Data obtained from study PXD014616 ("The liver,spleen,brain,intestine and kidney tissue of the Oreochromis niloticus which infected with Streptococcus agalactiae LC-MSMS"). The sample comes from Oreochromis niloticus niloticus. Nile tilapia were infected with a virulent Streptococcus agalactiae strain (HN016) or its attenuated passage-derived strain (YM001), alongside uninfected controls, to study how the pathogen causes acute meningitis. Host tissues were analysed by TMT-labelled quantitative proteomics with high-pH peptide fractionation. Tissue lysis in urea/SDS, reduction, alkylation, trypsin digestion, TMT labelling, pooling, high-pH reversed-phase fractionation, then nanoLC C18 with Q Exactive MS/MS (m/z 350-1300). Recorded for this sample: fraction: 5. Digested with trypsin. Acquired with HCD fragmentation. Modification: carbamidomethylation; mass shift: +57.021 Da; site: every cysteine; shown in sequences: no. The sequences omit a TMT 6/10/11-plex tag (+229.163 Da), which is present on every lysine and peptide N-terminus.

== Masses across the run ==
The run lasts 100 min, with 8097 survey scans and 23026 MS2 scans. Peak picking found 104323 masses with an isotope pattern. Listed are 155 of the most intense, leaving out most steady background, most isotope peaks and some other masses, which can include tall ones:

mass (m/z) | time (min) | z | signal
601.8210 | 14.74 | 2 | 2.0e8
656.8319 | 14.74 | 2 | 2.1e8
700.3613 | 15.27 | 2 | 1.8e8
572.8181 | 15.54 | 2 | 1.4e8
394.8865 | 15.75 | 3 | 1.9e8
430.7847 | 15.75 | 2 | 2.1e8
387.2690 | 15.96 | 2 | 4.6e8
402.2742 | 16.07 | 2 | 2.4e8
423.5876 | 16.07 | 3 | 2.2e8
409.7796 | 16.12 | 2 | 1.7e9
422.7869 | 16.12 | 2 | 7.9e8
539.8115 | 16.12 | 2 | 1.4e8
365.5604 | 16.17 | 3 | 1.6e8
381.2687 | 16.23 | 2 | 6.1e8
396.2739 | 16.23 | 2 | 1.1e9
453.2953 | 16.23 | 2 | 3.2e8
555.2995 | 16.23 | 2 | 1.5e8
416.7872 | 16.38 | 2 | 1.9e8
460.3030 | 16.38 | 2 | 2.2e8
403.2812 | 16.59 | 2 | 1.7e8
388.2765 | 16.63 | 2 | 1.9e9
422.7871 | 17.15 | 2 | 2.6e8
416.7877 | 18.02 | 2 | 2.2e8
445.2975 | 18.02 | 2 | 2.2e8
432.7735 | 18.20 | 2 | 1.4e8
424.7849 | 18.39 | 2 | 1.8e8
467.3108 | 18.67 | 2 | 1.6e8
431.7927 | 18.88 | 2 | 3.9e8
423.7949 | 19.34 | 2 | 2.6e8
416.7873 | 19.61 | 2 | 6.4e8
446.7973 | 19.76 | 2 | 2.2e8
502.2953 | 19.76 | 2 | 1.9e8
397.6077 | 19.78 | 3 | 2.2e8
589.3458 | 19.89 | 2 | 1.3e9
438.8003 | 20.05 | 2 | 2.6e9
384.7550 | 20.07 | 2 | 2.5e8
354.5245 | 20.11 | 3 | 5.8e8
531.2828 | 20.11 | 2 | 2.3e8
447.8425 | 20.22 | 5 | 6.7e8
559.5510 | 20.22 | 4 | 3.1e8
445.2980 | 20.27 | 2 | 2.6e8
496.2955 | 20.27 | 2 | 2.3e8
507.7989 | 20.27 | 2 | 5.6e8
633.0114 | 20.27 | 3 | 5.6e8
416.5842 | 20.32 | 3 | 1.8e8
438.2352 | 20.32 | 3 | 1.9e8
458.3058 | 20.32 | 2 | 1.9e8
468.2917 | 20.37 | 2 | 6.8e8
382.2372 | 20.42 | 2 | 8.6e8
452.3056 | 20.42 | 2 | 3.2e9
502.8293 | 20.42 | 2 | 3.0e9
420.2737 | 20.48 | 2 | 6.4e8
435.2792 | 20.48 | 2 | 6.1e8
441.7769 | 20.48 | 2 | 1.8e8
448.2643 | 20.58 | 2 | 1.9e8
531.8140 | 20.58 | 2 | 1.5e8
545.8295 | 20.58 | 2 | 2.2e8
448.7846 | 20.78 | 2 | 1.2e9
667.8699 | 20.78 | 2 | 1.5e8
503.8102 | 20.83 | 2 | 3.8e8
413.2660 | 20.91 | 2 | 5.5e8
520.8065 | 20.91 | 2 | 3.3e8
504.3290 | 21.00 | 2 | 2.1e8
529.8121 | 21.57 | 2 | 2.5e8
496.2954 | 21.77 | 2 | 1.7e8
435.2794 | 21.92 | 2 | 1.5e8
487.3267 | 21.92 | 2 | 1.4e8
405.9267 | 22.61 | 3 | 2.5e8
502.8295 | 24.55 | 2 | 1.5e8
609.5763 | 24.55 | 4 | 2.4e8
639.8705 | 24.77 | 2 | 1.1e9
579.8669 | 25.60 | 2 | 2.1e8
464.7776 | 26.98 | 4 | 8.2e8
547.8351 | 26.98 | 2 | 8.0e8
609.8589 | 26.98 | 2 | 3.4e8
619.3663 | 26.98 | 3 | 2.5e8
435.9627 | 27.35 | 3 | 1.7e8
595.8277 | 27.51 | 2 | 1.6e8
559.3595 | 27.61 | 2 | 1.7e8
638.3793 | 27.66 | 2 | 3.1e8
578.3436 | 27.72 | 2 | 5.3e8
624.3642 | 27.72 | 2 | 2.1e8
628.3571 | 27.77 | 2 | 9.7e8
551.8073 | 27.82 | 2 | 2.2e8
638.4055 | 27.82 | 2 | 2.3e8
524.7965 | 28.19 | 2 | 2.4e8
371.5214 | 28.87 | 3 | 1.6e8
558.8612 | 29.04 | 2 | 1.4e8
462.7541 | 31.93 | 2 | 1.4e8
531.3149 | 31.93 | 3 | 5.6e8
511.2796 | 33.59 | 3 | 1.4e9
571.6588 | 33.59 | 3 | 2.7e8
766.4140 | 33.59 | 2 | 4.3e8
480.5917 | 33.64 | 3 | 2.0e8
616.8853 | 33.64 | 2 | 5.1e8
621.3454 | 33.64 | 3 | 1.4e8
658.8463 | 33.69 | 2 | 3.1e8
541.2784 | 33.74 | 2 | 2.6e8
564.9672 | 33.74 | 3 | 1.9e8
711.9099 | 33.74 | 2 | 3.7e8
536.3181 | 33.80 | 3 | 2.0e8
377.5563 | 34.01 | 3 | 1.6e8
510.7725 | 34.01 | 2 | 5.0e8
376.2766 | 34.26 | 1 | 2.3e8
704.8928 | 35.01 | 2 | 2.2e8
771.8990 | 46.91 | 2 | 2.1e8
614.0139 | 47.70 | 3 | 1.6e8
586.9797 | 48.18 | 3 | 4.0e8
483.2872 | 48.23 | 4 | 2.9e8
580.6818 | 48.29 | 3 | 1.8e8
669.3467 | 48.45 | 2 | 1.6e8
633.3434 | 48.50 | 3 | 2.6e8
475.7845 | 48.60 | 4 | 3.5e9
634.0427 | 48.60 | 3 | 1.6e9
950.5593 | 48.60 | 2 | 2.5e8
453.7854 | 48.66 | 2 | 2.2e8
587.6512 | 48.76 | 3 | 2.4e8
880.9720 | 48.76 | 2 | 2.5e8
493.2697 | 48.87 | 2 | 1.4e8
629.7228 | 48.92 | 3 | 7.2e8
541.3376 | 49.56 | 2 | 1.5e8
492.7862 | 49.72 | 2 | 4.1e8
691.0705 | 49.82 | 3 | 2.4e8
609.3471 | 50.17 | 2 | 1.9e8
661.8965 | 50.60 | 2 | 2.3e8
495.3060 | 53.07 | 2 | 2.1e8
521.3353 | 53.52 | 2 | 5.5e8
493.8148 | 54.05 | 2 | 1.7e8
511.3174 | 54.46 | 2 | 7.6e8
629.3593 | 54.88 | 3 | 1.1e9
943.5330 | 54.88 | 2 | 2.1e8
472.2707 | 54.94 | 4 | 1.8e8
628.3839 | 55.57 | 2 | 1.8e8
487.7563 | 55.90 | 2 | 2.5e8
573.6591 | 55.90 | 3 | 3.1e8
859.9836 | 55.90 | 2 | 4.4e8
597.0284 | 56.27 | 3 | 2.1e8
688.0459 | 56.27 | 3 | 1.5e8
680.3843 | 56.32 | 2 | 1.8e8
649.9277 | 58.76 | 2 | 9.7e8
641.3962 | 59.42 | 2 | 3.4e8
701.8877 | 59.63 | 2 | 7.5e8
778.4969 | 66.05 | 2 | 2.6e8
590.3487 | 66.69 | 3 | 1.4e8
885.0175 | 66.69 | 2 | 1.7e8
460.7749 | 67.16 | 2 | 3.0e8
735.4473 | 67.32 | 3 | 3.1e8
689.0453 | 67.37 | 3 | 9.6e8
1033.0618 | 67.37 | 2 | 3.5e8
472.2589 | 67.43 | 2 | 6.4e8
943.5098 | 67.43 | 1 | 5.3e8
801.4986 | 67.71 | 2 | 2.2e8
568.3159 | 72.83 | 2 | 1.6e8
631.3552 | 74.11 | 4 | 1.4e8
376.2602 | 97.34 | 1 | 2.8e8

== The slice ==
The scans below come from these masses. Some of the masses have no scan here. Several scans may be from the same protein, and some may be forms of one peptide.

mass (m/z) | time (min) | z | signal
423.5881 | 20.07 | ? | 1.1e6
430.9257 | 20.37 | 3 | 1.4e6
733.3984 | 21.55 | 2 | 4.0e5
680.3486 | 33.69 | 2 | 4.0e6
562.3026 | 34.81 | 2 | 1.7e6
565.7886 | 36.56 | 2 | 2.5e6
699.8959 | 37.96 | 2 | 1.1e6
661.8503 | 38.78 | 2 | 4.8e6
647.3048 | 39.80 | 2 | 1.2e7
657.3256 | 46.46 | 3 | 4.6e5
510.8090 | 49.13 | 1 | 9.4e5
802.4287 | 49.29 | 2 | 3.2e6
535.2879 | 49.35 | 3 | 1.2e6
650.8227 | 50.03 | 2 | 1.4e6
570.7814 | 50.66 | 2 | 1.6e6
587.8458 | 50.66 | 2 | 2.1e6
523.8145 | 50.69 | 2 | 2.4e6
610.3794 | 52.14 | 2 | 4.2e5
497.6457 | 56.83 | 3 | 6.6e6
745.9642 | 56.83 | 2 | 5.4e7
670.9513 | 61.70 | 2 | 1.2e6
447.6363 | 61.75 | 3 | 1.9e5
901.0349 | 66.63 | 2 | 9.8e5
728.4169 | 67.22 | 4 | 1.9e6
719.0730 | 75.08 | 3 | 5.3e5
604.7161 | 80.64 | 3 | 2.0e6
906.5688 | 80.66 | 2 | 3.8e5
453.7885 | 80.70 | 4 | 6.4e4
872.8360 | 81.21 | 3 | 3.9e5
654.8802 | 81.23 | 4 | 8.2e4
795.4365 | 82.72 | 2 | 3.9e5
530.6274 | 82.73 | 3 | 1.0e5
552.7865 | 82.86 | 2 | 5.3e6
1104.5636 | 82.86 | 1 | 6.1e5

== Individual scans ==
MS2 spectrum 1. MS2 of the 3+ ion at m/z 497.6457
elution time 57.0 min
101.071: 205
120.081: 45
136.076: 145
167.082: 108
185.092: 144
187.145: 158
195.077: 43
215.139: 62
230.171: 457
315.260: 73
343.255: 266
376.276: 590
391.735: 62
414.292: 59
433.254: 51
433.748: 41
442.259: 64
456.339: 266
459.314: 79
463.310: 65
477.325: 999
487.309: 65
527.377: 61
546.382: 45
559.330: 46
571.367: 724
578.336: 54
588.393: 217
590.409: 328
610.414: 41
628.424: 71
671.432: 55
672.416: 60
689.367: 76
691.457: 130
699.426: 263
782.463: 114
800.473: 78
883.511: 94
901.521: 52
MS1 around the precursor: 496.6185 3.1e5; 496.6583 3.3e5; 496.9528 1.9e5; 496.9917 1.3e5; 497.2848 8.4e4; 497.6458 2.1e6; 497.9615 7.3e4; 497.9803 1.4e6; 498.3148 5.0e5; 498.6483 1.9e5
Rank 1: LLDQTTLTK (confidence 0.99)
Source protein: Si:ch211-156l18.7 (KRT19, A0A669C559)
Ions assigned:
101.071 imm Q
187.145 internal TL-CO
215.139 internal TL
230.171 cleaved tag
315.260 a1+
343.255 b1+
376.276 y1+
456.339 b2+
459.314 y2-H2O+
477.325 y2+
571.367 b3+
590.409 y3+
671.432 a4+
691.457 y4+
699.426 b4+
782.463 b5-H2O+
800.473 b5+
883.511 b6-H2O+
901.521 b6+

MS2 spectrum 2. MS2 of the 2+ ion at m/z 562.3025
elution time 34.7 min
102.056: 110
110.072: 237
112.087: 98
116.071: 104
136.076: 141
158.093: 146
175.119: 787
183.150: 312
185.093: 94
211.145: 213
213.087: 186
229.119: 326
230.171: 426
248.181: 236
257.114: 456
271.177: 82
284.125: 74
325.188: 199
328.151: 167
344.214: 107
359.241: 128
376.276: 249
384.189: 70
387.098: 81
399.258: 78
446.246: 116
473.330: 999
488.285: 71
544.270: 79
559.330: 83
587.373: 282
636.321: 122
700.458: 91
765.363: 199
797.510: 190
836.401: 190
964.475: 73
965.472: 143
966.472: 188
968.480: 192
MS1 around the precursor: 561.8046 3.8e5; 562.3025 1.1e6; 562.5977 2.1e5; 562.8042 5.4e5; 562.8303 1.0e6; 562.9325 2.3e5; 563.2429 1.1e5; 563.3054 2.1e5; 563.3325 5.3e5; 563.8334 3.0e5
Rank 1: NYEEALR (confidence 0.50); else NYEEAIR (confidence 0.50)
Mass alone cannot separate the I and L versions.
Source protein: vesicle-fusing ATPase (VPS4B, I3JTR2)
Ions assigned for the first candidate:
102.056 imm E
112.087 imm R-NH3
136.076 imm Y
158.093 y1-NH3+
175.119 y1+
230.171 cleaved tag
271.177 y2-NH3+
344.214 b1+
359.241 y3+
488.285 y4+
636.321 b3+
765.363 b4+
836.401 b5+

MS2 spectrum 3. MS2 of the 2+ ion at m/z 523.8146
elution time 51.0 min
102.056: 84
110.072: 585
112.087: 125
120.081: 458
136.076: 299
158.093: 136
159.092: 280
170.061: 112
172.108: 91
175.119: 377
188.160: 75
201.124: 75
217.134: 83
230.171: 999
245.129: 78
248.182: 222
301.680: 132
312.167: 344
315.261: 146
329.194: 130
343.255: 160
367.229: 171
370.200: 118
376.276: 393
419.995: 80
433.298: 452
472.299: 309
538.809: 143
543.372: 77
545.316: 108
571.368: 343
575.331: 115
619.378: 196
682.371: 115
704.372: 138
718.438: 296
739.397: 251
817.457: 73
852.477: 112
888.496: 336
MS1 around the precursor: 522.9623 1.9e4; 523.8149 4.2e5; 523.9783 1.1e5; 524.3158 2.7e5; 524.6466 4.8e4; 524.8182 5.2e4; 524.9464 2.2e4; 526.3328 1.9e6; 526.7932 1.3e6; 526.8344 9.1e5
Rank 1: IEVFPGR (confidence 0.98)
Source protein: N-acyl-aliphatic-L-amino acid amidohydrolase (ACY1, A0A669BJ31)
Ions assigned:
102.056 imm E
112.087 imm R-NH3
120.081 imm F
158.093 y1-NH3+
175.119 y1+
230.171 cleaved tag
312.167 y3-NH3+
315.261 a1+
329.194 y3+
343.255 b1+
472.299 b2+
543.372 a3+
571.368 b3+
575.331 y5+
704.372 y6+
718.438 b4+

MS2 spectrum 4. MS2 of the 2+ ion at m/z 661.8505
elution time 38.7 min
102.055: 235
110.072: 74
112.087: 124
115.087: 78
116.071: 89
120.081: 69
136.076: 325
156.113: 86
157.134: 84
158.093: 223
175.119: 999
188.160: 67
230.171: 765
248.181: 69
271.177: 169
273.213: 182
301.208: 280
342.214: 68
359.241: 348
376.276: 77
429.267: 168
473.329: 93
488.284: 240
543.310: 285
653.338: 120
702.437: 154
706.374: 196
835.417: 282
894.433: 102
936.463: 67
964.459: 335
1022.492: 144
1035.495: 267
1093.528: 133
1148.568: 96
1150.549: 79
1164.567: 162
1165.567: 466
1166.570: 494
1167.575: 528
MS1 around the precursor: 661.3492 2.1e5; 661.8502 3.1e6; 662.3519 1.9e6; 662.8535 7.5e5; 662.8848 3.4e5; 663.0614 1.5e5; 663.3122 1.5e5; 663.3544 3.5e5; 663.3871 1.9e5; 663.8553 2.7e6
Rank 1: AQNYEEALR (confidence 0.99)
Source protein: vesicle-fusing ATPase (VPS4B, I3JTR2)
Ions assigned:
102.055 imm E
112.087 imm R-NH3
136.076 imm Y
158.093 y1-NH3+
175.119 y1+
230.171 cleaved tag
271.177 y2-NH3+
273.213 a1+
301.208 b1+
342.214 y3-NH3+
359.241 y3+
429.267 b2+
488.284 y4+
543.310 b3+
653.338 parent-NH3++
706.374 b4+
835.417 b5+
894.433 y7+
936.463 a6+
964.459 b6+
1022.492 y8+
1035.495 b7+

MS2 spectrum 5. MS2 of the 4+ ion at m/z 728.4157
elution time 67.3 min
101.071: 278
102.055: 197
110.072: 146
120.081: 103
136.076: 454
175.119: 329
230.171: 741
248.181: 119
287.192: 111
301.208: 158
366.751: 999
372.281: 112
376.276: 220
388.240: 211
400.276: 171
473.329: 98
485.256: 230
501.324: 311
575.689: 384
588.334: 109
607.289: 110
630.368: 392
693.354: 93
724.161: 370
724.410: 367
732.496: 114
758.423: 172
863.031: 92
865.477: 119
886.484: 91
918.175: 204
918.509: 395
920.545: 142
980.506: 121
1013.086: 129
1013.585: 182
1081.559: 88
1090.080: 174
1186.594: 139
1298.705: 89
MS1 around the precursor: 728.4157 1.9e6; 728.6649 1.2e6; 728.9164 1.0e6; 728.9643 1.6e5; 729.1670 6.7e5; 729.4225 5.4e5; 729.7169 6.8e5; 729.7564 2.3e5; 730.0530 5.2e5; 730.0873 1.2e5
Rank 1: ASIEQQGQDYKMLLDIKSR (confidence 0.99)
Source protein: Si:ch211-156l18.7 (KRT19, A0A669C559)
Ions assigned:
101.071 imm Q
102.055 imm E
136.076 imm Y
175.119 y1+
230.171 cleaved tag
301.208 b1+
366.751 y4++
388.240 b2+
473.329 a3+
501.324 b3+
575.689 y10+++
630.368 b4+
724.161 parent-NH3++++
724.410 parent-NH3++++ iso1
732.496 y4+
758.423 b5+
863.031 y10++
886.484 b6+
920.545 y11++
1013.086 y13++
1013.585 y13++ iso1
1081.559 b15-NH3++
1090.080 b15++
1186.594 b9+

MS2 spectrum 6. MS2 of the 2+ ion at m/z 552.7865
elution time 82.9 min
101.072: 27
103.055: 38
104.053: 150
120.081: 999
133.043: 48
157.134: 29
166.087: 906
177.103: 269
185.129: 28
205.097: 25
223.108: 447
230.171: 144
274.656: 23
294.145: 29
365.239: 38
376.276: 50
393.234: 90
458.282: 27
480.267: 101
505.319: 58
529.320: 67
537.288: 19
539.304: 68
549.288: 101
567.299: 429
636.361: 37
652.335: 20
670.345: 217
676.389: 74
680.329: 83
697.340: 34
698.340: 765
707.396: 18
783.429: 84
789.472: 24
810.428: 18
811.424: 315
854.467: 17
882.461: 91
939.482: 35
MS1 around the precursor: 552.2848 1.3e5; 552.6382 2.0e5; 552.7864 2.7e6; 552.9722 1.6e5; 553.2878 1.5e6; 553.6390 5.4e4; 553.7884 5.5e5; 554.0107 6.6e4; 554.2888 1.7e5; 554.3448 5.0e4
Rank 1: YSSMLAGF (confidence 0.99)
Source protein: Si:ch211-156l18.7 (KRT19, A0A669C559)
Ions assigned:
104.053 imm M
120.081 imm F
157.134 internal LA-CO
166.087 y1+
185.129 internal LA
205.097 y2-H2O+
223.108 y2+
230.171 cleaved tag
294.145 y3+
365.239 a1+
393.234 b1+
480.267 b2+
539.304 a3+
549.288 b3-H2O+
567.299 b3+
670.345 a4+
680.329 b4-H2O+
698.340 b4+
783.429 a5+
811.424 b5+
854.467 a6+
882.461 b6+
939.482 b7+

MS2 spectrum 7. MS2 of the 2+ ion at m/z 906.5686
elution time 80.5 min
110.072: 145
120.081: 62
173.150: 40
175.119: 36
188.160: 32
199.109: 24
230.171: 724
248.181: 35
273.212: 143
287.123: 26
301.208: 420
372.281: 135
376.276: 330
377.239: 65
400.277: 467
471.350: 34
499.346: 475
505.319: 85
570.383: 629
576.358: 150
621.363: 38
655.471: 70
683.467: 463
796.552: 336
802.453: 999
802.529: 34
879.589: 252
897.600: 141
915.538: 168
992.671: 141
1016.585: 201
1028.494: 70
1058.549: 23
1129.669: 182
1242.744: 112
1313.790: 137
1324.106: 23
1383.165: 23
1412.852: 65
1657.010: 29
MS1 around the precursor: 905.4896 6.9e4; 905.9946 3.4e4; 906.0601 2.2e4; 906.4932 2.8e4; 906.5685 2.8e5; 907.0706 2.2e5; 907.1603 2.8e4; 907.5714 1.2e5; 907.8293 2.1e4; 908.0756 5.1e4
Rank 1: AVVALLTIPEAEK (confidence 0.99)
Source protein: Cullin-associated and neddylation-dissociated 1 (CAND2, I3KNM6)
Ions assigned:
230.171 cleaved tag
273.212 a1+
301.208 b1+
372.281 a2+
376.276 y1+
400.277 b2+
471.350 a3+
499.346 b3+
505.319 y2+
570.383 b4+
576.358 y3+
655.471 a5+
683.467 b5+
796.552 b6+
802.453 y5+
879.589 b7-H2O+
897.600 b7+
915.538 y6+
992.671 b8-H2O+
1016.585 y7+
1129.669 y8+
1242.744 y9+
1313.790 y10+
1412.852 y11+

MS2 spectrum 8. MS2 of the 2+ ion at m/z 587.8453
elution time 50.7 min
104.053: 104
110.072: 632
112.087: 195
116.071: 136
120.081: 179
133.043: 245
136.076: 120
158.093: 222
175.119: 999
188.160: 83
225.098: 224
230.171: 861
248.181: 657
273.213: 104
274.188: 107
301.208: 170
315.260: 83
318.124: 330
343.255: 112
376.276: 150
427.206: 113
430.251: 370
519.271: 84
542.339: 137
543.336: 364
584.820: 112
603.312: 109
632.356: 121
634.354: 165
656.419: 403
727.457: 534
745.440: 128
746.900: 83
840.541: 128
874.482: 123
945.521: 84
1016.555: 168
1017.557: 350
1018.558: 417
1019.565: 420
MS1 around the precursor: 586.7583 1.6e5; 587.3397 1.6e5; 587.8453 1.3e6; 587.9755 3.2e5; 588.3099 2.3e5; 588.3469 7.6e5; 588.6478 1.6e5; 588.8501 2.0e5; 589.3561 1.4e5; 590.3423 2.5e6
Rank 1: AEIIALCR (confidence 0.99)
Source protein: Serrate RNA effector molecule homolog (Arabidopsis) (SRRT, I3J900)
Ions assigned:
112.087 imm R-NH3
133.043 imm C(cam)
158.093 y1-NH3+
175.119 y1+
230.171 cleaved tag
273.213 a1+
301.208 b1+
318.124 y2-NH3+
430.251 b2+
519.271 y4+
543.336 b3+
632.356 y5+
656.419 b4+
727.457 b5+
745.440 y6+
840.541 b6+
874.482 y7+

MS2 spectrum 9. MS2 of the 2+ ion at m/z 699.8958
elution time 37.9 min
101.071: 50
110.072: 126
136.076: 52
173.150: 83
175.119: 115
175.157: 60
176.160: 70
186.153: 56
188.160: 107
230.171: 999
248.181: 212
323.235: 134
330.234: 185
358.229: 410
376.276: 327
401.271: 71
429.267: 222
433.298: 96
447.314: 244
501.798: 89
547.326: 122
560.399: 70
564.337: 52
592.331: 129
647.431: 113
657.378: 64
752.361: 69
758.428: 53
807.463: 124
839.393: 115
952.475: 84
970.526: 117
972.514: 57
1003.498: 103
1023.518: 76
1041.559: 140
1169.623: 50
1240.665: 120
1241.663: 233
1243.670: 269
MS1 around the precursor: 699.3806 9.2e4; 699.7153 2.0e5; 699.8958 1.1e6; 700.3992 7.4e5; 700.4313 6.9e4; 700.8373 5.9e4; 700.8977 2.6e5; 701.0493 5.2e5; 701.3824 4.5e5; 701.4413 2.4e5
Rank 1: QAYCSIAK (confidence 0.99)
Source protein: Cullin-associated and neddylation-dissociated 1 (CAND2, I3KNM6)
Ions assigned:
101.071 imm Q
136.076 imm Y
230.171 cleaved tag
330.234 a1+
358.229 b1+
376.276 y1+
401.271 a2+
429.267 b2+
447.314 y2+
560.399 y3+
564.337 a3+
592.331 b3+
647.431 y4+
752.361 b4+
807.463 y5+
839.393 b5+
952.475 b6+
970.526 y6+
1023.518 b7+
1041.559 y7+

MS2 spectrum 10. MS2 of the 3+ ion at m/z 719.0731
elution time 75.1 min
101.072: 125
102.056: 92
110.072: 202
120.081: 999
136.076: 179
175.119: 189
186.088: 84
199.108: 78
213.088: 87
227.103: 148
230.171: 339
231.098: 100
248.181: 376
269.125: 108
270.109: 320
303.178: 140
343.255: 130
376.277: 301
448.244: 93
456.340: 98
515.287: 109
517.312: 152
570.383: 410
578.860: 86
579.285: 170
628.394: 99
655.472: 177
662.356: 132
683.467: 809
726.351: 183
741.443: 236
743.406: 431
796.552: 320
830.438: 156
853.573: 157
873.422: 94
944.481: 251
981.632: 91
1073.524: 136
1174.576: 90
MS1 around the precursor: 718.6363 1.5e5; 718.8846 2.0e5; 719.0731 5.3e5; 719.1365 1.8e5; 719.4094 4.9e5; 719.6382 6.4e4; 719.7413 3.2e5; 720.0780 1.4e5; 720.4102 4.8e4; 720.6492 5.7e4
Rank 1: LLGGLLGQTENSPETIQR (confidence 0.99)
Source protein: NACHT domain-containing protein (A0A669C1F9)
Ions assigned:
101.072 imm Q
102.056 imm E
175.119 y1+
186.088 internal GQ
199.108 internal PE-CO
213.088 internal TE-H2O
227.103 internal PE
230.171 cleaved tag
231.098 internal TE
303.178 y2+
343.255 b1+
456.340 b2+
517.312 y4+
570.383 b4+
655.472 a5+
683.467 b5+
743.406 y6+
796.552 b6+
830.438 y7+
853.573 b7+
944.481 y8+
981.632 b8+
1073.524 y9+
1174.576 y10+

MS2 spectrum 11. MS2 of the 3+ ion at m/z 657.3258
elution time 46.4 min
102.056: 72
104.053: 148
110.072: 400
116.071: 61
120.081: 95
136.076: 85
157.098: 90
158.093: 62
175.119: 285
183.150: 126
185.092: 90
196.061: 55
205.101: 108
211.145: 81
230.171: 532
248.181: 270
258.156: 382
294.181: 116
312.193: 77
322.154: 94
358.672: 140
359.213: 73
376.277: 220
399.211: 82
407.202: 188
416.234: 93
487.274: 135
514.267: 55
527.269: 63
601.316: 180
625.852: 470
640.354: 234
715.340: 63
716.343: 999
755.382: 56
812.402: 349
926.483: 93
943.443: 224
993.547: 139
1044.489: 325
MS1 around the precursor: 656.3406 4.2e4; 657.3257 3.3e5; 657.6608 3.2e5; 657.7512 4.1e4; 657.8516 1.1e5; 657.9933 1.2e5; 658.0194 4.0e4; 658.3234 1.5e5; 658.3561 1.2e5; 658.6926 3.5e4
Rank 1: EGANDPLTMGDLQSHR (confidence 0.99)
Source protein: inositol-phosphate phosphatase (bpnt2, I3KIL3)
Ions assigned:
102.056 imm E
104.053 imm M
110.072 imm H
158.093 y1-NH3+
175.119 y1+
183.150 internal PL-CO
211.145 internal PL
230.171 cleaved tag
294.181 internal PLT-H2O
312.193 internal PLT
359.213 b1+
399.211 y3+
416.234 b2+
487.274 b3+
527.269 y4+
601.316 b4+
640.354 y5+
716.343 b5+
755.382 y6+
812.402 y7+
926.483 b7+
943.443 y8+
1044.489 y9+

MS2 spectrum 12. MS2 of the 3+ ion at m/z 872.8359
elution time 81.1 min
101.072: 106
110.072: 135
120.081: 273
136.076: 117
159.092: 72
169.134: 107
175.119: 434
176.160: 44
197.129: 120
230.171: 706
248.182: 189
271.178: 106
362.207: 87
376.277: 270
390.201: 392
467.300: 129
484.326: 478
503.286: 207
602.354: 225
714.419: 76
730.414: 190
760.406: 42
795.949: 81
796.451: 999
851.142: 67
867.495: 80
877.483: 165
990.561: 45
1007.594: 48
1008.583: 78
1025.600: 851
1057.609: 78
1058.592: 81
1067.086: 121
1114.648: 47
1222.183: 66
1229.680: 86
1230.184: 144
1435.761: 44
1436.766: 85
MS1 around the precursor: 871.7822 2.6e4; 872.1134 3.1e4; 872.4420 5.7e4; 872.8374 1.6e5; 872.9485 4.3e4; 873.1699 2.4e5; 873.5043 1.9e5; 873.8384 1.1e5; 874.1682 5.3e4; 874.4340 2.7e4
Rank 1: CIVQFLEKDPTLTEPVIR (confidence 0.99)
Source protein: Serine/threonine protein phosphatase 2A regulatory subunit (PPP2R5E, A0A669D3M8)
Ions assigned:
101.072 imm Q
120.081 imm F
169.134 internal PV-CO
175.119 y1+
197.129 internal PV
230.171 cleaved tag
271.178 y2-NH3+
362.207 a1+
390.201 b1+
467.300 y4-NH3+
484.326 y4+
503.286 b2+
602.354 b3+
714.419 y6+
730.414 b4+
796.451 b9++
877.483 b5+
990.561 b6+
1007.594 y9-H2O+
1008.583 y9-NH3+
1025.600 y9+
1057.609 y16++
1067.086 b14++

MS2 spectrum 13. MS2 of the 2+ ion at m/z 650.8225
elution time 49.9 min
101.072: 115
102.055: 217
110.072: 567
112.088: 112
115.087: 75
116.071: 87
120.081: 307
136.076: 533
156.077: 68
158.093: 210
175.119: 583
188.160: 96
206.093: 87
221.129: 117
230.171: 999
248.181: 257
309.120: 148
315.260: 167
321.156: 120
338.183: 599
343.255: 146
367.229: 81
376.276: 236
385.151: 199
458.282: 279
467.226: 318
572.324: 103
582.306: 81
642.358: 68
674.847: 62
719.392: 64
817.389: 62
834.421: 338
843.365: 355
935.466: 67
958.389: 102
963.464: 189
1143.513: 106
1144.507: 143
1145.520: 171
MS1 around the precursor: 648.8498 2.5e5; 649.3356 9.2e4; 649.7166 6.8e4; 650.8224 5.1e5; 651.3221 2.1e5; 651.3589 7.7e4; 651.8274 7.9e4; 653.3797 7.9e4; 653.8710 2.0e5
Rank 1: IDGGFDEYR (confidence 0.99)
Source protein: ATP-binding cassette sub-family F member 3 (ABCF3, A0A669BDE3)
Ions assigned:
102.055 imm E
112.088 imm R-NH3
120.081 imm F
136.076 imm Y
158.093 y1-NH3+
175.119 y1+
230.171 cleaved tag
315.260 a1+
321.156 y2-NH3+
338.183 y2+
343.255 b1+
458.282 b2+
467.226 y3+
572.324 b4+
719.392 b5+
834.421 b6+
843.365 y7+
935.466 a7+
958.389 y8+
963.464 b7+

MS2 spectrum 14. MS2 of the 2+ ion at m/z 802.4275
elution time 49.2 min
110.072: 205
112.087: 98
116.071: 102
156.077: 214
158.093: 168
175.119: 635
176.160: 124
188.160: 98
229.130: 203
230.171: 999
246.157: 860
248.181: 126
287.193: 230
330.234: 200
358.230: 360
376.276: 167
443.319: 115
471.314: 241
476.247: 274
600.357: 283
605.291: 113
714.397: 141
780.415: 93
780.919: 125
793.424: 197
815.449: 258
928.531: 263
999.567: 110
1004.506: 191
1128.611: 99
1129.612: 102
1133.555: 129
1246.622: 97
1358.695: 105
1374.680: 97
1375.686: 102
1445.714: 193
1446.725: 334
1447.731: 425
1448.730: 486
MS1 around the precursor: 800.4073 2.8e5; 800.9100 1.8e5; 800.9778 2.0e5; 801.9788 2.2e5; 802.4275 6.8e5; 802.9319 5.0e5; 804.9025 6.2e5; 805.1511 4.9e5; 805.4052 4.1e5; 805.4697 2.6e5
Rank 1: GALENTLAETEAR (confidence 0.99)
Source protein: Si:ch211-156l18.7 (KRT19, A0A669C559)
Ions assigned:
112.087 imm R-NH3
158.093 y1-NH3+
175.119 y1+
229.130 y2-NH3+
230.171 cleaved tag
246.157 y2+
287.193 b1+
330.234 a2+
358.230 b2+
443.319 a3+
471.314 b3+
476.247 y4+
600.357 b4+
605.291 y5+
714.397 b5+
793.424 parent-H2O++
815.449 b6+
928.531 b7+
999.567 b8+
1004.506 y9+
1128.611 b9+
1129.612 b9+ iso1
1133.555 y10+
1246.622 y11+
1358.695 b11+

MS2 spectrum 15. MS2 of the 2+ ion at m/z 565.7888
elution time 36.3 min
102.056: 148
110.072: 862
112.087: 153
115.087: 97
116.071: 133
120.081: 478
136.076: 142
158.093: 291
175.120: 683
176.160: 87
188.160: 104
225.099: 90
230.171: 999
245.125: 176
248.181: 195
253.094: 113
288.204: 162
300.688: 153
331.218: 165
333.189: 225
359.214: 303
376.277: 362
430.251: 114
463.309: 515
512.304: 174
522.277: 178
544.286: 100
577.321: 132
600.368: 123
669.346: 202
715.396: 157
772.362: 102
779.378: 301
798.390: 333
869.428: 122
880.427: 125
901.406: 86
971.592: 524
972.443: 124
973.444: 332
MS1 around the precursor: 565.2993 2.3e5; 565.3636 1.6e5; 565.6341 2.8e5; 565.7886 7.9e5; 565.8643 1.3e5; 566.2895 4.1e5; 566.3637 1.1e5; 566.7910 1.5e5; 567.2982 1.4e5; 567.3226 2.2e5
Rank 1: EYFEASR (confidence 0.99)
Source protein: Collagen type VI alpha 6 chain (COL6A6, I3J105)
Ions assigned:
102.056 imm E
112.087 imm R-NH3
120.081 imm F
136.076 imm Y
158.093 y1-NH3+
175.120 y1+
230.171 cleaved tag
245.125 y2-NH3+
331.218 a1+
333.189 y3+
359.214 b1+
522.277 b2+
669.346 b3+
772.362 y6+
798.390 b4+
869.428 b5+

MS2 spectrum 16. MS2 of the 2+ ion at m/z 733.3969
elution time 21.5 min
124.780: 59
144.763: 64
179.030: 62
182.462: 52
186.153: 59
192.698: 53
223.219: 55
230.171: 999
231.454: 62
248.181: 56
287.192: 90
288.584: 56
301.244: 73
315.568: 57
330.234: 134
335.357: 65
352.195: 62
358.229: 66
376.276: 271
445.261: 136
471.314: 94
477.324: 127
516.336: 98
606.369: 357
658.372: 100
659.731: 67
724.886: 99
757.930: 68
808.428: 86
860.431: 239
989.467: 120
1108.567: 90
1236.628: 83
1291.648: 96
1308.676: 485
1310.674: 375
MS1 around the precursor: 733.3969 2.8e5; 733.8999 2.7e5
Rank 1: GASVNSDETK (confidence 0.90)
Source protein: RNA polymerase II subunit M (POLR2M, I3JEM8)
Ions assigned:
230.171 cleaved tag
287.192 b1+
330.234 a2+
358.229 b2+
376.276 y1+
445.261 b3+
477.324 y2+
606.369 y3+
658.372 b5+
724.886 parent-NH3++
808.428 y5+
860.431 b7+
989.467 b8+
1108.567 y8+

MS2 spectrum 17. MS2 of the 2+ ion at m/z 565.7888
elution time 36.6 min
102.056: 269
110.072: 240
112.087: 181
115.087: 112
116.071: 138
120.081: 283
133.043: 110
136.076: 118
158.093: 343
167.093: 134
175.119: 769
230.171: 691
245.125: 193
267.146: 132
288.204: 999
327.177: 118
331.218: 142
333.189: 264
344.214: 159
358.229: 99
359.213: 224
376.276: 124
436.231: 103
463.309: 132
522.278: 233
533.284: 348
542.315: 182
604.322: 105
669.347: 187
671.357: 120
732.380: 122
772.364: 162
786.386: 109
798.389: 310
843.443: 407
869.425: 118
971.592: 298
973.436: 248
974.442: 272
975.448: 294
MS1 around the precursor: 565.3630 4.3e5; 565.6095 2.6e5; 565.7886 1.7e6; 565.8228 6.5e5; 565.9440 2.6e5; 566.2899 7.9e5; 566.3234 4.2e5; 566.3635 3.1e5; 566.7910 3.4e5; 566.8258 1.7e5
Same precursor as scan 15 and at about the same time. Recurring here: scan 15's b1+, b2+, b3+, b4+, b5+, y1+, y3+ and y6+.
Rank 1: EYFEASR (confidence 0.99)
Source protein: Collagen type VI alpha 6 chain (COL6A6, I3J105)
Ions assigned:
102.056 imm E
112.087 imm R-NH3
120.081 imm F
136.076 imm Y
158.093 y1-NH3+
175.119 y1+
230.171 cleaved tag
245.125 y2-NH3+
331.218 a1+
333.189 y3+
359.213 b1+
522.278 b2+
669.347 b3+
772.364 y6+
798.389 b4+
869.425 b5+

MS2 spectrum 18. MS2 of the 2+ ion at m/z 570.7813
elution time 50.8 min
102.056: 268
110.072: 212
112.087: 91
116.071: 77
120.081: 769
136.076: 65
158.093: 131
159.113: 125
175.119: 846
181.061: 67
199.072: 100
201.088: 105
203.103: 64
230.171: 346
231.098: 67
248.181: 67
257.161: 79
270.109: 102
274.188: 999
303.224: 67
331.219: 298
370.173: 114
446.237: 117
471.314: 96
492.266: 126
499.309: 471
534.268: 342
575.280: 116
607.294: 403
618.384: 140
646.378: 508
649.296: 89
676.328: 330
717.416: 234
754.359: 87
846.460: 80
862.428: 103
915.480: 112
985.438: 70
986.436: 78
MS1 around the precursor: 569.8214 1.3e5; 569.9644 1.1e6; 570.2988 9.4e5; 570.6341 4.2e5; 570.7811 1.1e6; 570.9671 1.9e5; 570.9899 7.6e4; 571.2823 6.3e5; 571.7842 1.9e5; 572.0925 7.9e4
Rank 1: FDDFPDR (confidence 0.95)
Source protein: Aquaporin 1a (Colton blood group), tandem duplicate 1 (AQP1, I3JSM5)
Ions assigned:
112.087 imm R-NH3
120.081 imm F
158.093 y1-NH3+
175.119 y1+
230.171 cleaved tag
370.173 y3-NH3+
492.266 b2+
534.268 y4+
607.294 b3+
649.296 y5+
754.359 b4+
Likely co-fragmented peptide: TPAFAESVTEGDVR/3 at m/z 569.96, with y2+ 274.188, y4+ 446.237, b3+ 499.309, y5+ 575.280, b4+ 646.378, y6+ 676.328, b5+ 717.416, b6+ 846.460, y8+ 862.428

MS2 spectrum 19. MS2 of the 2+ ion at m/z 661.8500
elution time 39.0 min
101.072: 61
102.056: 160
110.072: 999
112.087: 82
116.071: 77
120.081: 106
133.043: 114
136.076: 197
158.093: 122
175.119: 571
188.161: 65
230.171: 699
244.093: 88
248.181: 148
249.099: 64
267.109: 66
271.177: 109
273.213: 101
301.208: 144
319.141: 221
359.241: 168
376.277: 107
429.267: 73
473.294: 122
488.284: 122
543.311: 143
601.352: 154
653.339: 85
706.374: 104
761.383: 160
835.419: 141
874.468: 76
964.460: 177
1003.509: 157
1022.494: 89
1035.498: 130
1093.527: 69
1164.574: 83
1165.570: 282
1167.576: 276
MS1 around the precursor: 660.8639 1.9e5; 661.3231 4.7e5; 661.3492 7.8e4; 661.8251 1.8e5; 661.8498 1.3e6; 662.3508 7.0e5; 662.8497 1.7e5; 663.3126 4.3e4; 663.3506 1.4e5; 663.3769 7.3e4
Same precursor as scan 4 and at about the same time. Recurring here: scan 4's b4+, b5+, b6+, b7+, y1+, y3+, y4+ and y8+.
Rank 1: AQNYEEALR (confidence 0.99)
Source protein: vesicle-fusing ATPase (VPS4B, I3JTR2)
Ions assigned:
101.072 imm Q
102.056 imm E
112.087 imm R-NH3
136.076 imm Y
158.093 y1-NH3+
175.119 y1+
230.171 cleaved tag
271.177 y2-NH3+
273.213 a1+
301.208 b1+
359.241 y3+
429.267 b2+
488.284 y4+
543.311 b3+
653.339 parent-NH3++
706.374 b4+
835.419 b5+
964.460 b6+
1022.494 y8+
1035.498 b7+

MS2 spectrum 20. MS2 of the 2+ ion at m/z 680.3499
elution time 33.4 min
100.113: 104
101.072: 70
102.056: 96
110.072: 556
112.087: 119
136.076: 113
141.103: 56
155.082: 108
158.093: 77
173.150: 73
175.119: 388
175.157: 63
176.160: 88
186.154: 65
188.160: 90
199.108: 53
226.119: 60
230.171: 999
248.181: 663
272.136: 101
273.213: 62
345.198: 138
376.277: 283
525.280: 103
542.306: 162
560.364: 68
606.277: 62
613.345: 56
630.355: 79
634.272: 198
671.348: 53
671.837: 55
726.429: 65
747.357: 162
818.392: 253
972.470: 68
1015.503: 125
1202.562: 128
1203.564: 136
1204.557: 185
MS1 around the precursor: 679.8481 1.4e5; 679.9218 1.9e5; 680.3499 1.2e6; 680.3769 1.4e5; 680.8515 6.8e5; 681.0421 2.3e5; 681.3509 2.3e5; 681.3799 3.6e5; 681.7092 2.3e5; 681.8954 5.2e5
Rank 1: DCELAPGVNR (confidence 0.99)
Source protein: Serrate RNA effector molecule homolog (Arabidopsis) (SRRT, I3J900)
Ions assigned:
102.056 imm E
112.087 imm R-NH3
158.093 y1-NH3+
175.119 y1+
226.119 internal APG
230.171 cleaved tag
272.136 y2-NH3+
345.198 b1+
525.280 y5-NH3+
542.306 y5+
606.277 a3+
613.345 y6+
634.272 b3+
671.348 parent-H2O++
671.837 parent-NH3++
726.429 y7+
747.357 b4+
818.392 b5+
972.470 b7+
1015.503 y9+

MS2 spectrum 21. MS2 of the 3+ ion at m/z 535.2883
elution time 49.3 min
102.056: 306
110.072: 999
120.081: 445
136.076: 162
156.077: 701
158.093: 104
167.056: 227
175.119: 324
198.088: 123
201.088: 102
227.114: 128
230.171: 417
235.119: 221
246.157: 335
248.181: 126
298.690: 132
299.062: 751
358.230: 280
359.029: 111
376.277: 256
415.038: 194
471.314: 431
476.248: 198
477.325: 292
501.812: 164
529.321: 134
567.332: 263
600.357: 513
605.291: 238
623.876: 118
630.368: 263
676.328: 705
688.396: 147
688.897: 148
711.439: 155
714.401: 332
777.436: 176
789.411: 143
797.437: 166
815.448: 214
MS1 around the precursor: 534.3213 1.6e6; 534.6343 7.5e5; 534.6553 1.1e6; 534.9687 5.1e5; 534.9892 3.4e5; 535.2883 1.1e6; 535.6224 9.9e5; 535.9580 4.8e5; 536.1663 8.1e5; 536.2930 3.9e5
The same neutral mass as scan 14, at another charge and at about the same time. Recurring here: scan 14's b3+, b4+, b5+, b6+, y1+, y2+, y4+ and y5+.
Rank 1: GALENTLAETEAR (confidence 0.99)
Source protein: Si:ch211-156l18.7 (KRT19, A0A669C559)
Ions assigned:
102.056 imm E
158.093 y1-NH3+
175.119 y1+
230.171 cleaved tag
246.157 y2+
358.230 b2+
471.314 b3+
476.248 y4+
600.357 b4+
605.291 y5+
676.328 y6+
714.401 b5+
789.411 y7+
797.437 b6-H2O+
815.448 b6+
Likely co-fragmented peptide: AVETFLPHTK/3 at m/z 534.32, with y1+ 376.277, y2+ 477.325, b3+ 529.321, b4+ 630.368, y4+ 711.439, b5+ 777.436

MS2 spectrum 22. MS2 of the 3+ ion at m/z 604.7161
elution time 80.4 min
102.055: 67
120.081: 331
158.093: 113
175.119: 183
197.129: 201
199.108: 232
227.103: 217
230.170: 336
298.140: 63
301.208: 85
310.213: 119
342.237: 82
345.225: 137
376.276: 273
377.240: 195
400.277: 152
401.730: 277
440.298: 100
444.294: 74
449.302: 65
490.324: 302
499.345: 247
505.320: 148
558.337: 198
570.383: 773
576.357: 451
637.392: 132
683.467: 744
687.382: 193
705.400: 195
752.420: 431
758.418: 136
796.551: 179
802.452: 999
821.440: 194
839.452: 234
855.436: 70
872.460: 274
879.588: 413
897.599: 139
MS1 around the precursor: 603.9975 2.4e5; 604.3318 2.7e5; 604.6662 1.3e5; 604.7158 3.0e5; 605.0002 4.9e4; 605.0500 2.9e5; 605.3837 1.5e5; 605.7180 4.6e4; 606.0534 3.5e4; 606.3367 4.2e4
Same neutral mass as scan 7, at another charge and at about the same time. Recurring here: scan 7's b4+, b5+, b6+, b7+, y1+, y2+, y3+ and y5+.
Rank 1: AVVALLTIPEAEK (confidence 0.99)
Source protein: Cullin-associated and neddylation-dissociated 1 (CAND2, I3KNM6)
Ions assigned:
102.055 imm E
199.108 internal PE-CO
227.103 internal PE
230.170 cleaved tag
298.140 internal PEA
301.208 b1+
376.276 y1+
400.277 b2+
401.730 y5++
499.345 b3+
505.320 y2+
570.383 b4+
576.357 y3+
683.467 b5+
687.382 y4-H2O+
705.400 y4+
796.551 b6+
802.452 y5+
879.588 b7-H2O+
897.599 b7+
Likely co-fragmented peptide: FLFDSVNAENVGLR/3 at m/z 604.00, with y1+ 175.119, y3+ 345.225, y4+ 444.294, b2+ 490.324, y5+ 558.337, b3+ 637.392, b4+ 752.420, y7+ 758.418, b5+ 839.452, y8+ 872.460

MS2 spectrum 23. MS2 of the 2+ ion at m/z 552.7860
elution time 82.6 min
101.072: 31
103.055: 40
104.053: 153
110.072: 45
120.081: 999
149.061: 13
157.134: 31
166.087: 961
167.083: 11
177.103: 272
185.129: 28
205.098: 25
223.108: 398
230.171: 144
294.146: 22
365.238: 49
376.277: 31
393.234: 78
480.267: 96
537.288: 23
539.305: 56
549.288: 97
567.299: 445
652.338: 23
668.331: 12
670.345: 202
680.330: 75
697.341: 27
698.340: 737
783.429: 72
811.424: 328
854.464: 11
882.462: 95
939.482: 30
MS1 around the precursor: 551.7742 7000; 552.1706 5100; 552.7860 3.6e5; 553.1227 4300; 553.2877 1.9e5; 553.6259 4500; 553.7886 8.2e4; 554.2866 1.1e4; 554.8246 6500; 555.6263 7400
The same precursor as scan 6 and at about the same time. Shared peaks include scan 6's b3+, b4+, b5+, b6+, b7+, y1+, y2+ and y3+.
Rank 1: YSSMLAGF (confidence 0.99)
Source protein: Si:ch211-156l18.7 (KRT19, A0A669C559)
Ions assigned:
104.053 imm M
120.081 imm F
157.134 internal LA-CO
166.087 y1+
185.129 internal LA
205.098 y2-H2O+
223.108 y2+
230.171 cleaved tag
294.146 y3+
365.238 a1+
393.234 b1+
480.267 b2+
539.305 a3+
549.288 b3-H2O+
567.299 b3+
670.345 a4+
680.330 b4-H2O+
698.340 b4+
783.429 a5+
811.424 b5+
854.464 a6+
882.462 b6+
939.482 b7+

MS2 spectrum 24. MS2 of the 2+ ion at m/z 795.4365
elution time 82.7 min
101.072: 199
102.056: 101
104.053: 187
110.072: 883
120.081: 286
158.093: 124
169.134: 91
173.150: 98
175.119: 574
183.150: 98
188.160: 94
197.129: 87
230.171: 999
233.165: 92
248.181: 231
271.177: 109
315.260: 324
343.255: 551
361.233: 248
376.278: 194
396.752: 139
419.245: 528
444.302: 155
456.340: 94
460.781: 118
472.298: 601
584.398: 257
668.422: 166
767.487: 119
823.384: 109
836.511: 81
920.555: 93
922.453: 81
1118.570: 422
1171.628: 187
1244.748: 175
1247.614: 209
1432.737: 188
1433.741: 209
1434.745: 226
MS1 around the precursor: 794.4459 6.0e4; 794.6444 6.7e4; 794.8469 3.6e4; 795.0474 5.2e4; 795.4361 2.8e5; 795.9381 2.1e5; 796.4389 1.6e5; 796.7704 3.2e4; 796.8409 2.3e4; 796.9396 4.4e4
Rank 1: LEPVVSMADMLR (confidence 0.99)
Source protein: vesicle-fusing ATPase (VPS4B, I3JTR2)
Ions assigned:
102.056 imm E
104.053 imm M
158.093 y1-NH3+
169.134 internal PV-CO
175.119 y1+
197.129 internal PV
230.171 cleaved tag
271.177 y2-NH3+
315.260 a1+
343.255 b1+
419.245 y3+
444.302 a2+
472.298 b2+
668.422 b4+
767.487 b5+
823.384 y7+
836.511 b6-H2O+
922.453 y8+
1118.570 y10+
1171.628 b9+
1247.614 y11+

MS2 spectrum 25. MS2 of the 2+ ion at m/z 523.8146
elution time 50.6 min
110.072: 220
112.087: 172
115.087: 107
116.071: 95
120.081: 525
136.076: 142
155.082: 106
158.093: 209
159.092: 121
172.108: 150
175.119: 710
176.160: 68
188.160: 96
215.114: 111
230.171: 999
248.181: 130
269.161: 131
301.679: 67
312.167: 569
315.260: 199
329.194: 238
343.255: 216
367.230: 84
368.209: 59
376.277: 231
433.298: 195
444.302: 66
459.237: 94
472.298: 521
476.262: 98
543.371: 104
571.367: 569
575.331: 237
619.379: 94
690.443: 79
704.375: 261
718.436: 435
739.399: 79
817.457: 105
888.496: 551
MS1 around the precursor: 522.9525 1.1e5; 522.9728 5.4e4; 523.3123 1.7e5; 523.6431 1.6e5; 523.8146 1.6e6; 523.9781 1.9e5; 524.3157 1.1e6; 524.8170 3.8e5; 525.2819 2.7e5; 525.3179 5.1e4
Same precursor as scan 3 and at about the same time. Shared peaks include that scan's b1+, b2+, b3+, b4+, y1+, y3+, y5+ and y6+.
Rank 1: IEVFPGR (confidence 0.99)
Source protein: N-acyl-aliphatic-L-amino acid amidohydrolase (ACY1, A0A669BJ31)
Ions assigned:
112.087 imm R-NH3
120.081 imm F
155.082 internal PG
158.093 y1-NH3+
175.119 y1+
215.114 y2-NH3+
230.171 cleaved tag
312.167 y3-NH3+
315.260 a1+
329.194 y3+
343.255 b1+
444.302 a2+
459.237 y4-NH3+
472.298 b2+
476.262 y4+
543.371 a3+
571.367 b3+
575.331 y5+
690.443 a4+
704.375 y6+
718.436 b4+

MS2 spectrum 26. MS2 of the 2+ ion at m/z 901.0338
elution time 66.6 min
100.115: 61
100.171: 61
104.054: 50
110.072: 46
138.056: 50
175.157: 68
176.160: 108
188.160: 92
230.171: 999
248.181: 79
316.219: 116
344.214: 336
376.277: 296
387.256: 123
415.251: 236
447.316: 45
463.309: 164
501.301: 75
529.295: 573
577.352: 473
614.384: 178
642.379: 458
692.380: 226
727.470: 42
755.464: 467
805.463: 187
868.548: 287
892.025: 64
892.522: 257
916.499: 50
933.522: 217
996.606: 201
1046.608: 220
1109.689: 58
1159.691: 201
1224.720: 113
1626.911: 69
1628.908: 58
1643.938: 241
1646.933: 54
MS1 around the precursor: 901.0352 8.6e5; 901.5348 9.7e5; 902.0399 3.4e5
Rank 1: NANILLQIDNSK (confidence 0.99)
Source protein: Si:ch211-156l18.7 (KRT19, A0A669C559)
Ions assigned:
230.171 cleaved tag
316.219 a1+
344.214 b1+
376.277 y1+
387.256 a2+
415.251 b2+
463.309 y2+
501.301 a3+
529.295 b3+
577.352 y3+
614.384 a4+
642.379 b4+
692.380 y4+
727.470 a5+
755.464 b5+
805.463 y5+
868.548 b6+
892.025 parent-H2O++
892.522 parent-NH3++
916.499 y6-NH3+
933.522 y6+
996.606 b7+
1046.608 y7+
1109.689 b8+
1159.691 y8+
1224.720 b9+

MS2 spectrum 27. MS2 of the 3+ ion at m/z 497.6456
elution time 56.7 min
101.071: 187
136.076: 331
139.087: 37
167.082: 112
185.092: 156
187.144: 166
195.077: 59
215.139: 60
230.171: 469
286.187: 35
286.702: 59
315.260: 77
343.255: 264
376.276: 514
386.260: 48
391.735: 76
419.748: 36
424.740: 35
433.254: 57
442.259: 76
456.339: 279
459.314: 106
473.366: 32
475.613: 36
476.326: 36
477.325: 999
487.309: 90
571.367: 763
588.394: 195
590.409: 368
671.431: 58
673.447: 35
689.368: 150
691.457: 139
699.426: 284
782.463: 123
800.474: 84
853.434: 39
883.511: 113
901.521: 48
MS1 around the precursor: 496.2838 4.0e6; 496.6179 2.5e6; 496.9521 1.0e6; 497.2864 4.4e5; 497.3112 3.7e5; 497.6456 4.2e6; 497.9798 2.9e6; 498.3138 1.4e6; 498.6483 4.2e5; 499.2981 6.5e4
The same precursor as scan 1 and at about the same time. The peaks in common include that scan's b3+, b4+, b5+, b6+, y1+, y2+, y3+ and y4+.
Rank 1: LLDQTTLTK (confidence 0.99)
Source protein: Si:ch211-156l18.7 (KRT19, A0A669C559)
Ions assigned:
101.071 imm Q
187.144 internal TL-CO
215.139 internal TL
230.171 cleaved tag
286.702 y3-H2O++
315.260 a1+
343.255 b1+
376.276 y1+
456.339 b2+
459.314 y2-H2O+
477.325 y2+
571.367 b3+
590.409 y3+
671.431 a4+
673.447 y4-H2O+
691.457 y4+
699.426 b4+
782.463 b5-H2O+
800.474 b5+
883.511 b6-H2O+
901.521 b6+

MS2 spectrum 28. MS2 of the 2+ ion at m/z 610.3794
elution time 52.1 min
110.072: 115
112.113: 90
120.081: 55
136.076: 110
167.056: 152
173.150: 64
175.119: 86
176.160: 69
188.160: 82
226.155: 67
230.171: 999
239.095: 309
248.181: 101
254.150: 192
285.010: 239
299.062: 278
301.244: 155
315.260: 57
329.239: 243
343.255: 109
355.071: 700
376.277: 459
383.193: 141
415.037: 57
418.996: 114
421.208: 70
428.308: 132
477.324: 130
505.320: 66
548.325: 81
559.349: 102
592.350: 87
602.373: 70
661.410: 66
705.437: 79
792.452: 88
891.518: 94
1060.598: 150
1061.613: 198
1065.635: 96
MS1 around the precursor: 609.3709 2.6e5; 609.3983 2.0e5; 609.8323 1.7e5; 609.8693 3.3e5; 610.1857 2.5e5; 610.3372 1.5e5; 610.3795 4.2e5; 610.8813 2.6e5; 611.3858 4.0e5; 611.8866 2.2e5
Rank 1: VVMLGDK (confidence 0.99)
Source protein: Basal cell adhesion molecule (Lutheran blood group) (bcam, A0A669C0I8)
Ions assigned:
230.171 cleaved tag
301.244 a1+
329.239 b1+
376.277 y1+
428.308 b2+
548.325 y3+
559.349 b3+
661.410 y4+
792.452 y5+
891.518 y6+

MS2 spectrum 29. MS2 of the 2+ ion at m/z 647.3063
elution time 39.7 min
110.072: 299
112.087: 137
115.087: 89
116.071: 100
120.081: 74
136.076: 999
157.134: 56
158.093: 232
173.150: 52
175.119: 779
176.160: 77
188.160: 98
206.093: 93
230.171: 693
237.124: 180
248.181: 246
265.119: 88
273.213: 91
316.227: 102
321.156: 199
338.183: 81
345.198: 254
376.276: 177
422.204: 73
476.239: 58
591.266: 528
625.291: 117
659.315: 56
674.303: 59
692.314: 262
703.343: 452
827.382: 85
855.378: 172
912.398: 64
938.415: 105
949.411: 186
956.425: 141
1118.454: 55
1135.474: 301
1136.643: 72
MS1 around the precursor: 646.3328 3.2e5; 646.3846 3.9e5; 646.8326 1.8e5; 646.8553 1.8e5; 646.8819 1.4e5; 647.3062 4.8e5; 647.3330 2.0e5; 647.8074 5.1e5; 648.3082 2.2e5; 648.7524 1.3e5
Rank 1: DMDTYTYR (confidence 0.99)
Source protein: Methylmalonate-semialdehyde/malonate-semialdehyde dehydrogenase [acylating], mitochondrial (ALDH6A1, A0A669EMA6)
Ions assigned:
112.087 imm R-NH3
136.076 imm Y
158.093 y1-NH3+
175.119 y1+
230.171 cleaved tag
237.124 internal TY-CO
265.119 internal TY
321.156 y2-NH3+
338.183 y2+
345.198 b1+
422.204 y3-NH3+
476.239 b2+
591.266 b3+
674.303 b4-H2O+
692.314 b4+
703.343 y5+
827.382 a5+
855.378 b5+
938.415 b6-H2O+
949.411 y7+
956.425 b6+

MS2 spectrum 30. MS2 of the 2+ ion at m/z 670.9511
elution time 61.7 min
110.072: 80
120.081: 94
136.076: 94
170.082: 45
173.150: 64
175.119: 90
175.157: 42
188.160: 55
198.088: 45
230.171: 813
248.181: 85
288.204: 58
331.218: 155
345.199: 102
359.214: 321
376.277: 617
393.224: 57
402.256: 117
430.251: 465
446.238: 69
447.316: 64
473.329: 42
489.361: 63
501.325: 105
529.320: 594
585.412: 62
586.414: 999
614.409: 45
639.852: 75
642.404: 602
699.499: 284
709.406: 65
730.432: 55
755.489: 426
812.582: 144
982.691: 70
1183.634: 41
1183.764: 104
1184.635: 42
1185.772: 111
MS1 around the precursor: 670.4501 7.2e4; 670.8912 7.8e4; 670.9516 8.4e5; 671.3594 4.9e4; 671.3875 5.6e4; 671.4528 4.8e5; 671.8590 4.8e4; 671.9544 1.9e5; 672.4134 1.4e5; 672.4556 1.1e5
Rank 1: EAVILPIK (confidence 0.99)
Source protein: vesicle-fusing ATPase (VPS4B, I3JTR2)
Ions assigned:
230.171 cleaved tag
331.218 a1+
359.214 b1+
376.277 y1+
402.256 a2+
430.251 b2+
489.361 y2+
501.325 a3+
529.320 b3+
586.414 y3+
614.409 a4+
642.404 b4+
699.499 y4+
755.489 b5+
812.582 y5+
982.691 y7+

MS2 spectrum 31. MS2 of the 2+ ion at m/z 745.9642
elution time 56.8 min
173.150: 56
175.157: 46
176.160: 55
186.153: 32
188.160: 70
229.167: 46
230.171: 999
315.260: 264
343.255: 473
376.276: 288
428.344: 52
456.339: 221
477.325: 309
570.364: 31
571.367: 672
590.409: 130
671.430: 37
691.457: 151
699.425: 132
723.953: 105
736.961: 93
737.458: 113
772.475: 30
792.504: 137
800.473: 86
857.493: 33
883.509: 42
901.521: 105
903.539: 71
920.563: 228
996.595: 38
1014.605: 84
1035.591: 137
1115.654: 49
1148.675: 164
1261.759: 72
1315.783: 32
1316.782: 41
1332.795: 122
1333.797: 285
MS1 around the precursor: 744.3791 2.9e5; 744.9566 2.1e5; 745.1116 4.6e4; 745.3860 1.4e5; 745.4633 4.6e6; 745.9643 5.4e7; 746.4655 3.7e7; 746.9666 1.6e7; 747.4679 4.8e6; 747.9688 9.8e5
Same neutral mass as scan 27, at another charge and at about the same time. Recurring here: scan 27's b3+, b4+, b5+, b6+, y1+, y2+, y3+ and y4+.
Rank 1: LLDQTTLTK (confidence 0.99)
Source protein: Si:ch211-156l18.7 (KRT19, A0A669C559)
Ions assigned:
230.171 cleaved tag
315.260 a1+
343.255 b1+
376.276 y1+
428.344 a2+
456.339 b2+
477.325 y2+
571.367 b3+
590.409 y3+
671.430 a4+
691.457 y4+
699.425 b4+
736.961 parent-H2O++
737.458 parent-NH3++
772.475 a5+
792.504 y5+
800.473 b5+
883.509 b6-H2O+
901.521 b6+
903.539 y6-NH3+
920.563 y6+
996.595 b7-H2O+
1014.605 b7+
1035.591 y7+
1115.654 b8+
1148.675 y8+

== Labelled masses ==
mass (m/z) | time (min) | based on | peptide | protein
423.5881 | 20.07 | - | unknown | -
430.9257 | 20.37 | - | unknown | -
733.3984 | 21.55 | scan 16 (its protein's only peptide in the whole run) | GASVNSDETK | POLR2M (rests on one peptide)
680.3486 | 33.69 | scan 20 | DCELAPGVNR | SRRT
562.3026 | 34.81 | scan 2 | NYEEALR (I or L uncertain) | VPS4B
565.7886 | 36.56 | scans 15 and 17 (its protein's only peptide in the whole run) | EYFEASR | COL6A6 (rests on one peptide)
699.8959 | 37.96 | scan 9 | QAYCSIAK | CAND2
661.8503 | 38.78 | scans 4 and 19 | AQNYEEALR | VPS4B
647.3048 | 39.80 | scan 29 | DMDTYTYR | ALDH6A1
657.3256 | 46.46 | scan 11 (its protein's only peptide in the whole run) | EGANDPLTMGDLQSHR | bpnt2 (rests on one peptide)
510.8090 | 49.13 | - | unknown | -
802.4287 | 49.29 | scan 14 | GALENTLAETEAR | KRT19
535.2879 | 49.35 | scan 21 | GALENTLAETEAR | KRT19
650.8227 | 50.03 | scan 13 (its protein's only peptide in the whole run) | IDGGFDEYR | ABCF3 (rests on one peptide)
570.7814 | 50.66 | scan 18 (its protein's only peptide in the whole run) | FDDFPDR | AQP1 (rests on one peptide)
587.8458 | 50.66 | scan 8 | AEIIALCR | SRRT
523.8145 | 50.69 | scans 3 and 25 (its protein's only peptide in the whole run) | IEVFPGR | ACY1 (rests on one peptide)
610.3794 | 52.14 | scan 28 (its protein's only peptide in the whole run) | VVMLGDK | bcam (rests on one peptide)
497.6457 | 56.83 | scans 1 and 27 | LLDQTTLTK | KRT19
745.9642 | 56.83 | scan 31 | LLDQTTLTK | KRT19
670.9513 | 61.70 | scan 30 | EAVILPIK | VPS4B
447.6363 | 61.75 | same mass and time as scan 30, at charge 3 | EAVILPIK | VPS4B
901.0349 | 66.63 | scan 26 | NANILLQIDNSK | KRT19
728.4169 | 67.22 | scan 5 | ASIEQQGQDYKMLLDIKSR | KRT19
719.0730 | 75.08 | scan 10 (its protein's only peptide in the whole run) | LLGGLLGQTENSPETIQR | NACHT domain-containing protein (A0A669C1F9) (rests on one peptide)
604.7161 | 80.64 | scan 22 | AVVALLTIPEAEK | CAND2
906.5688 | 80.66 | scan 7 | AVVALLTIPEAEK | CAND2
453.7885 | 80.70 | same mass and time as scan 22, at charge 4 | AVVALLTIPEAEK | CAND2
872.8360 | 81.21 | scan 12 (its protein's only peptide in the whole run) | CIVQFLEKDPTLTEPVIR | PPP2R5E (rests on one peptide)
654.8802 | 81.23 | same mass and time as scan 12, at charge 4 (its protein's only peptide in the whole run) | CIVQFLEKDPTLTEPVIR | PPP2R5E (rests on one peptide)
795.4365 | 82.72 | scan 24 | LEPVVSMADMLR | VPS4B
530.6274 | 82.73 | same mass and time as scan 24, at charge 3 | LEPVVSMADMLR | VPS4B
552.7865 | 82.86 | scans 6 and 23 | YSSMLAGF | KRT19
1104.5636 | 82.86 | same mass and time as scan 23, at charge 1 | YSSMLAGF | KRT19

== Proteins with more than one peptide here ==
- Scans 1, 5, 6, 14, 21, 23, 26, 27 and 31: 5 peptides of Si:ch211-156l18.7 (KRT19, A0A669C559). These scans cover residues 149-160, 190-198, 319-339 and 355-373 of its 435 residues.
- Scans 2, 4, 19, 24 and 30: 4 peptides of vesicle-fusing ATPase (VPS4B, I3JTR2). These scans cover residues 40-46, 115-123, 233-240 and 490-501 of its 529 residues.
- Scans 7, 9 and 22: 2 peptides of Cullin-associated and neddylation-dissociated 1 (CAND2, I3KNM6). These scans cover residues 737-744 and 1121-1133 of its 1172 residues.
- Scans 8 and 20: 2 peptides of Serrate RNA effector molecule homolog (Arabidopsis) (SRRT, I3J900). These scans cover residues 447-454 and 501-510 of its 877 residues.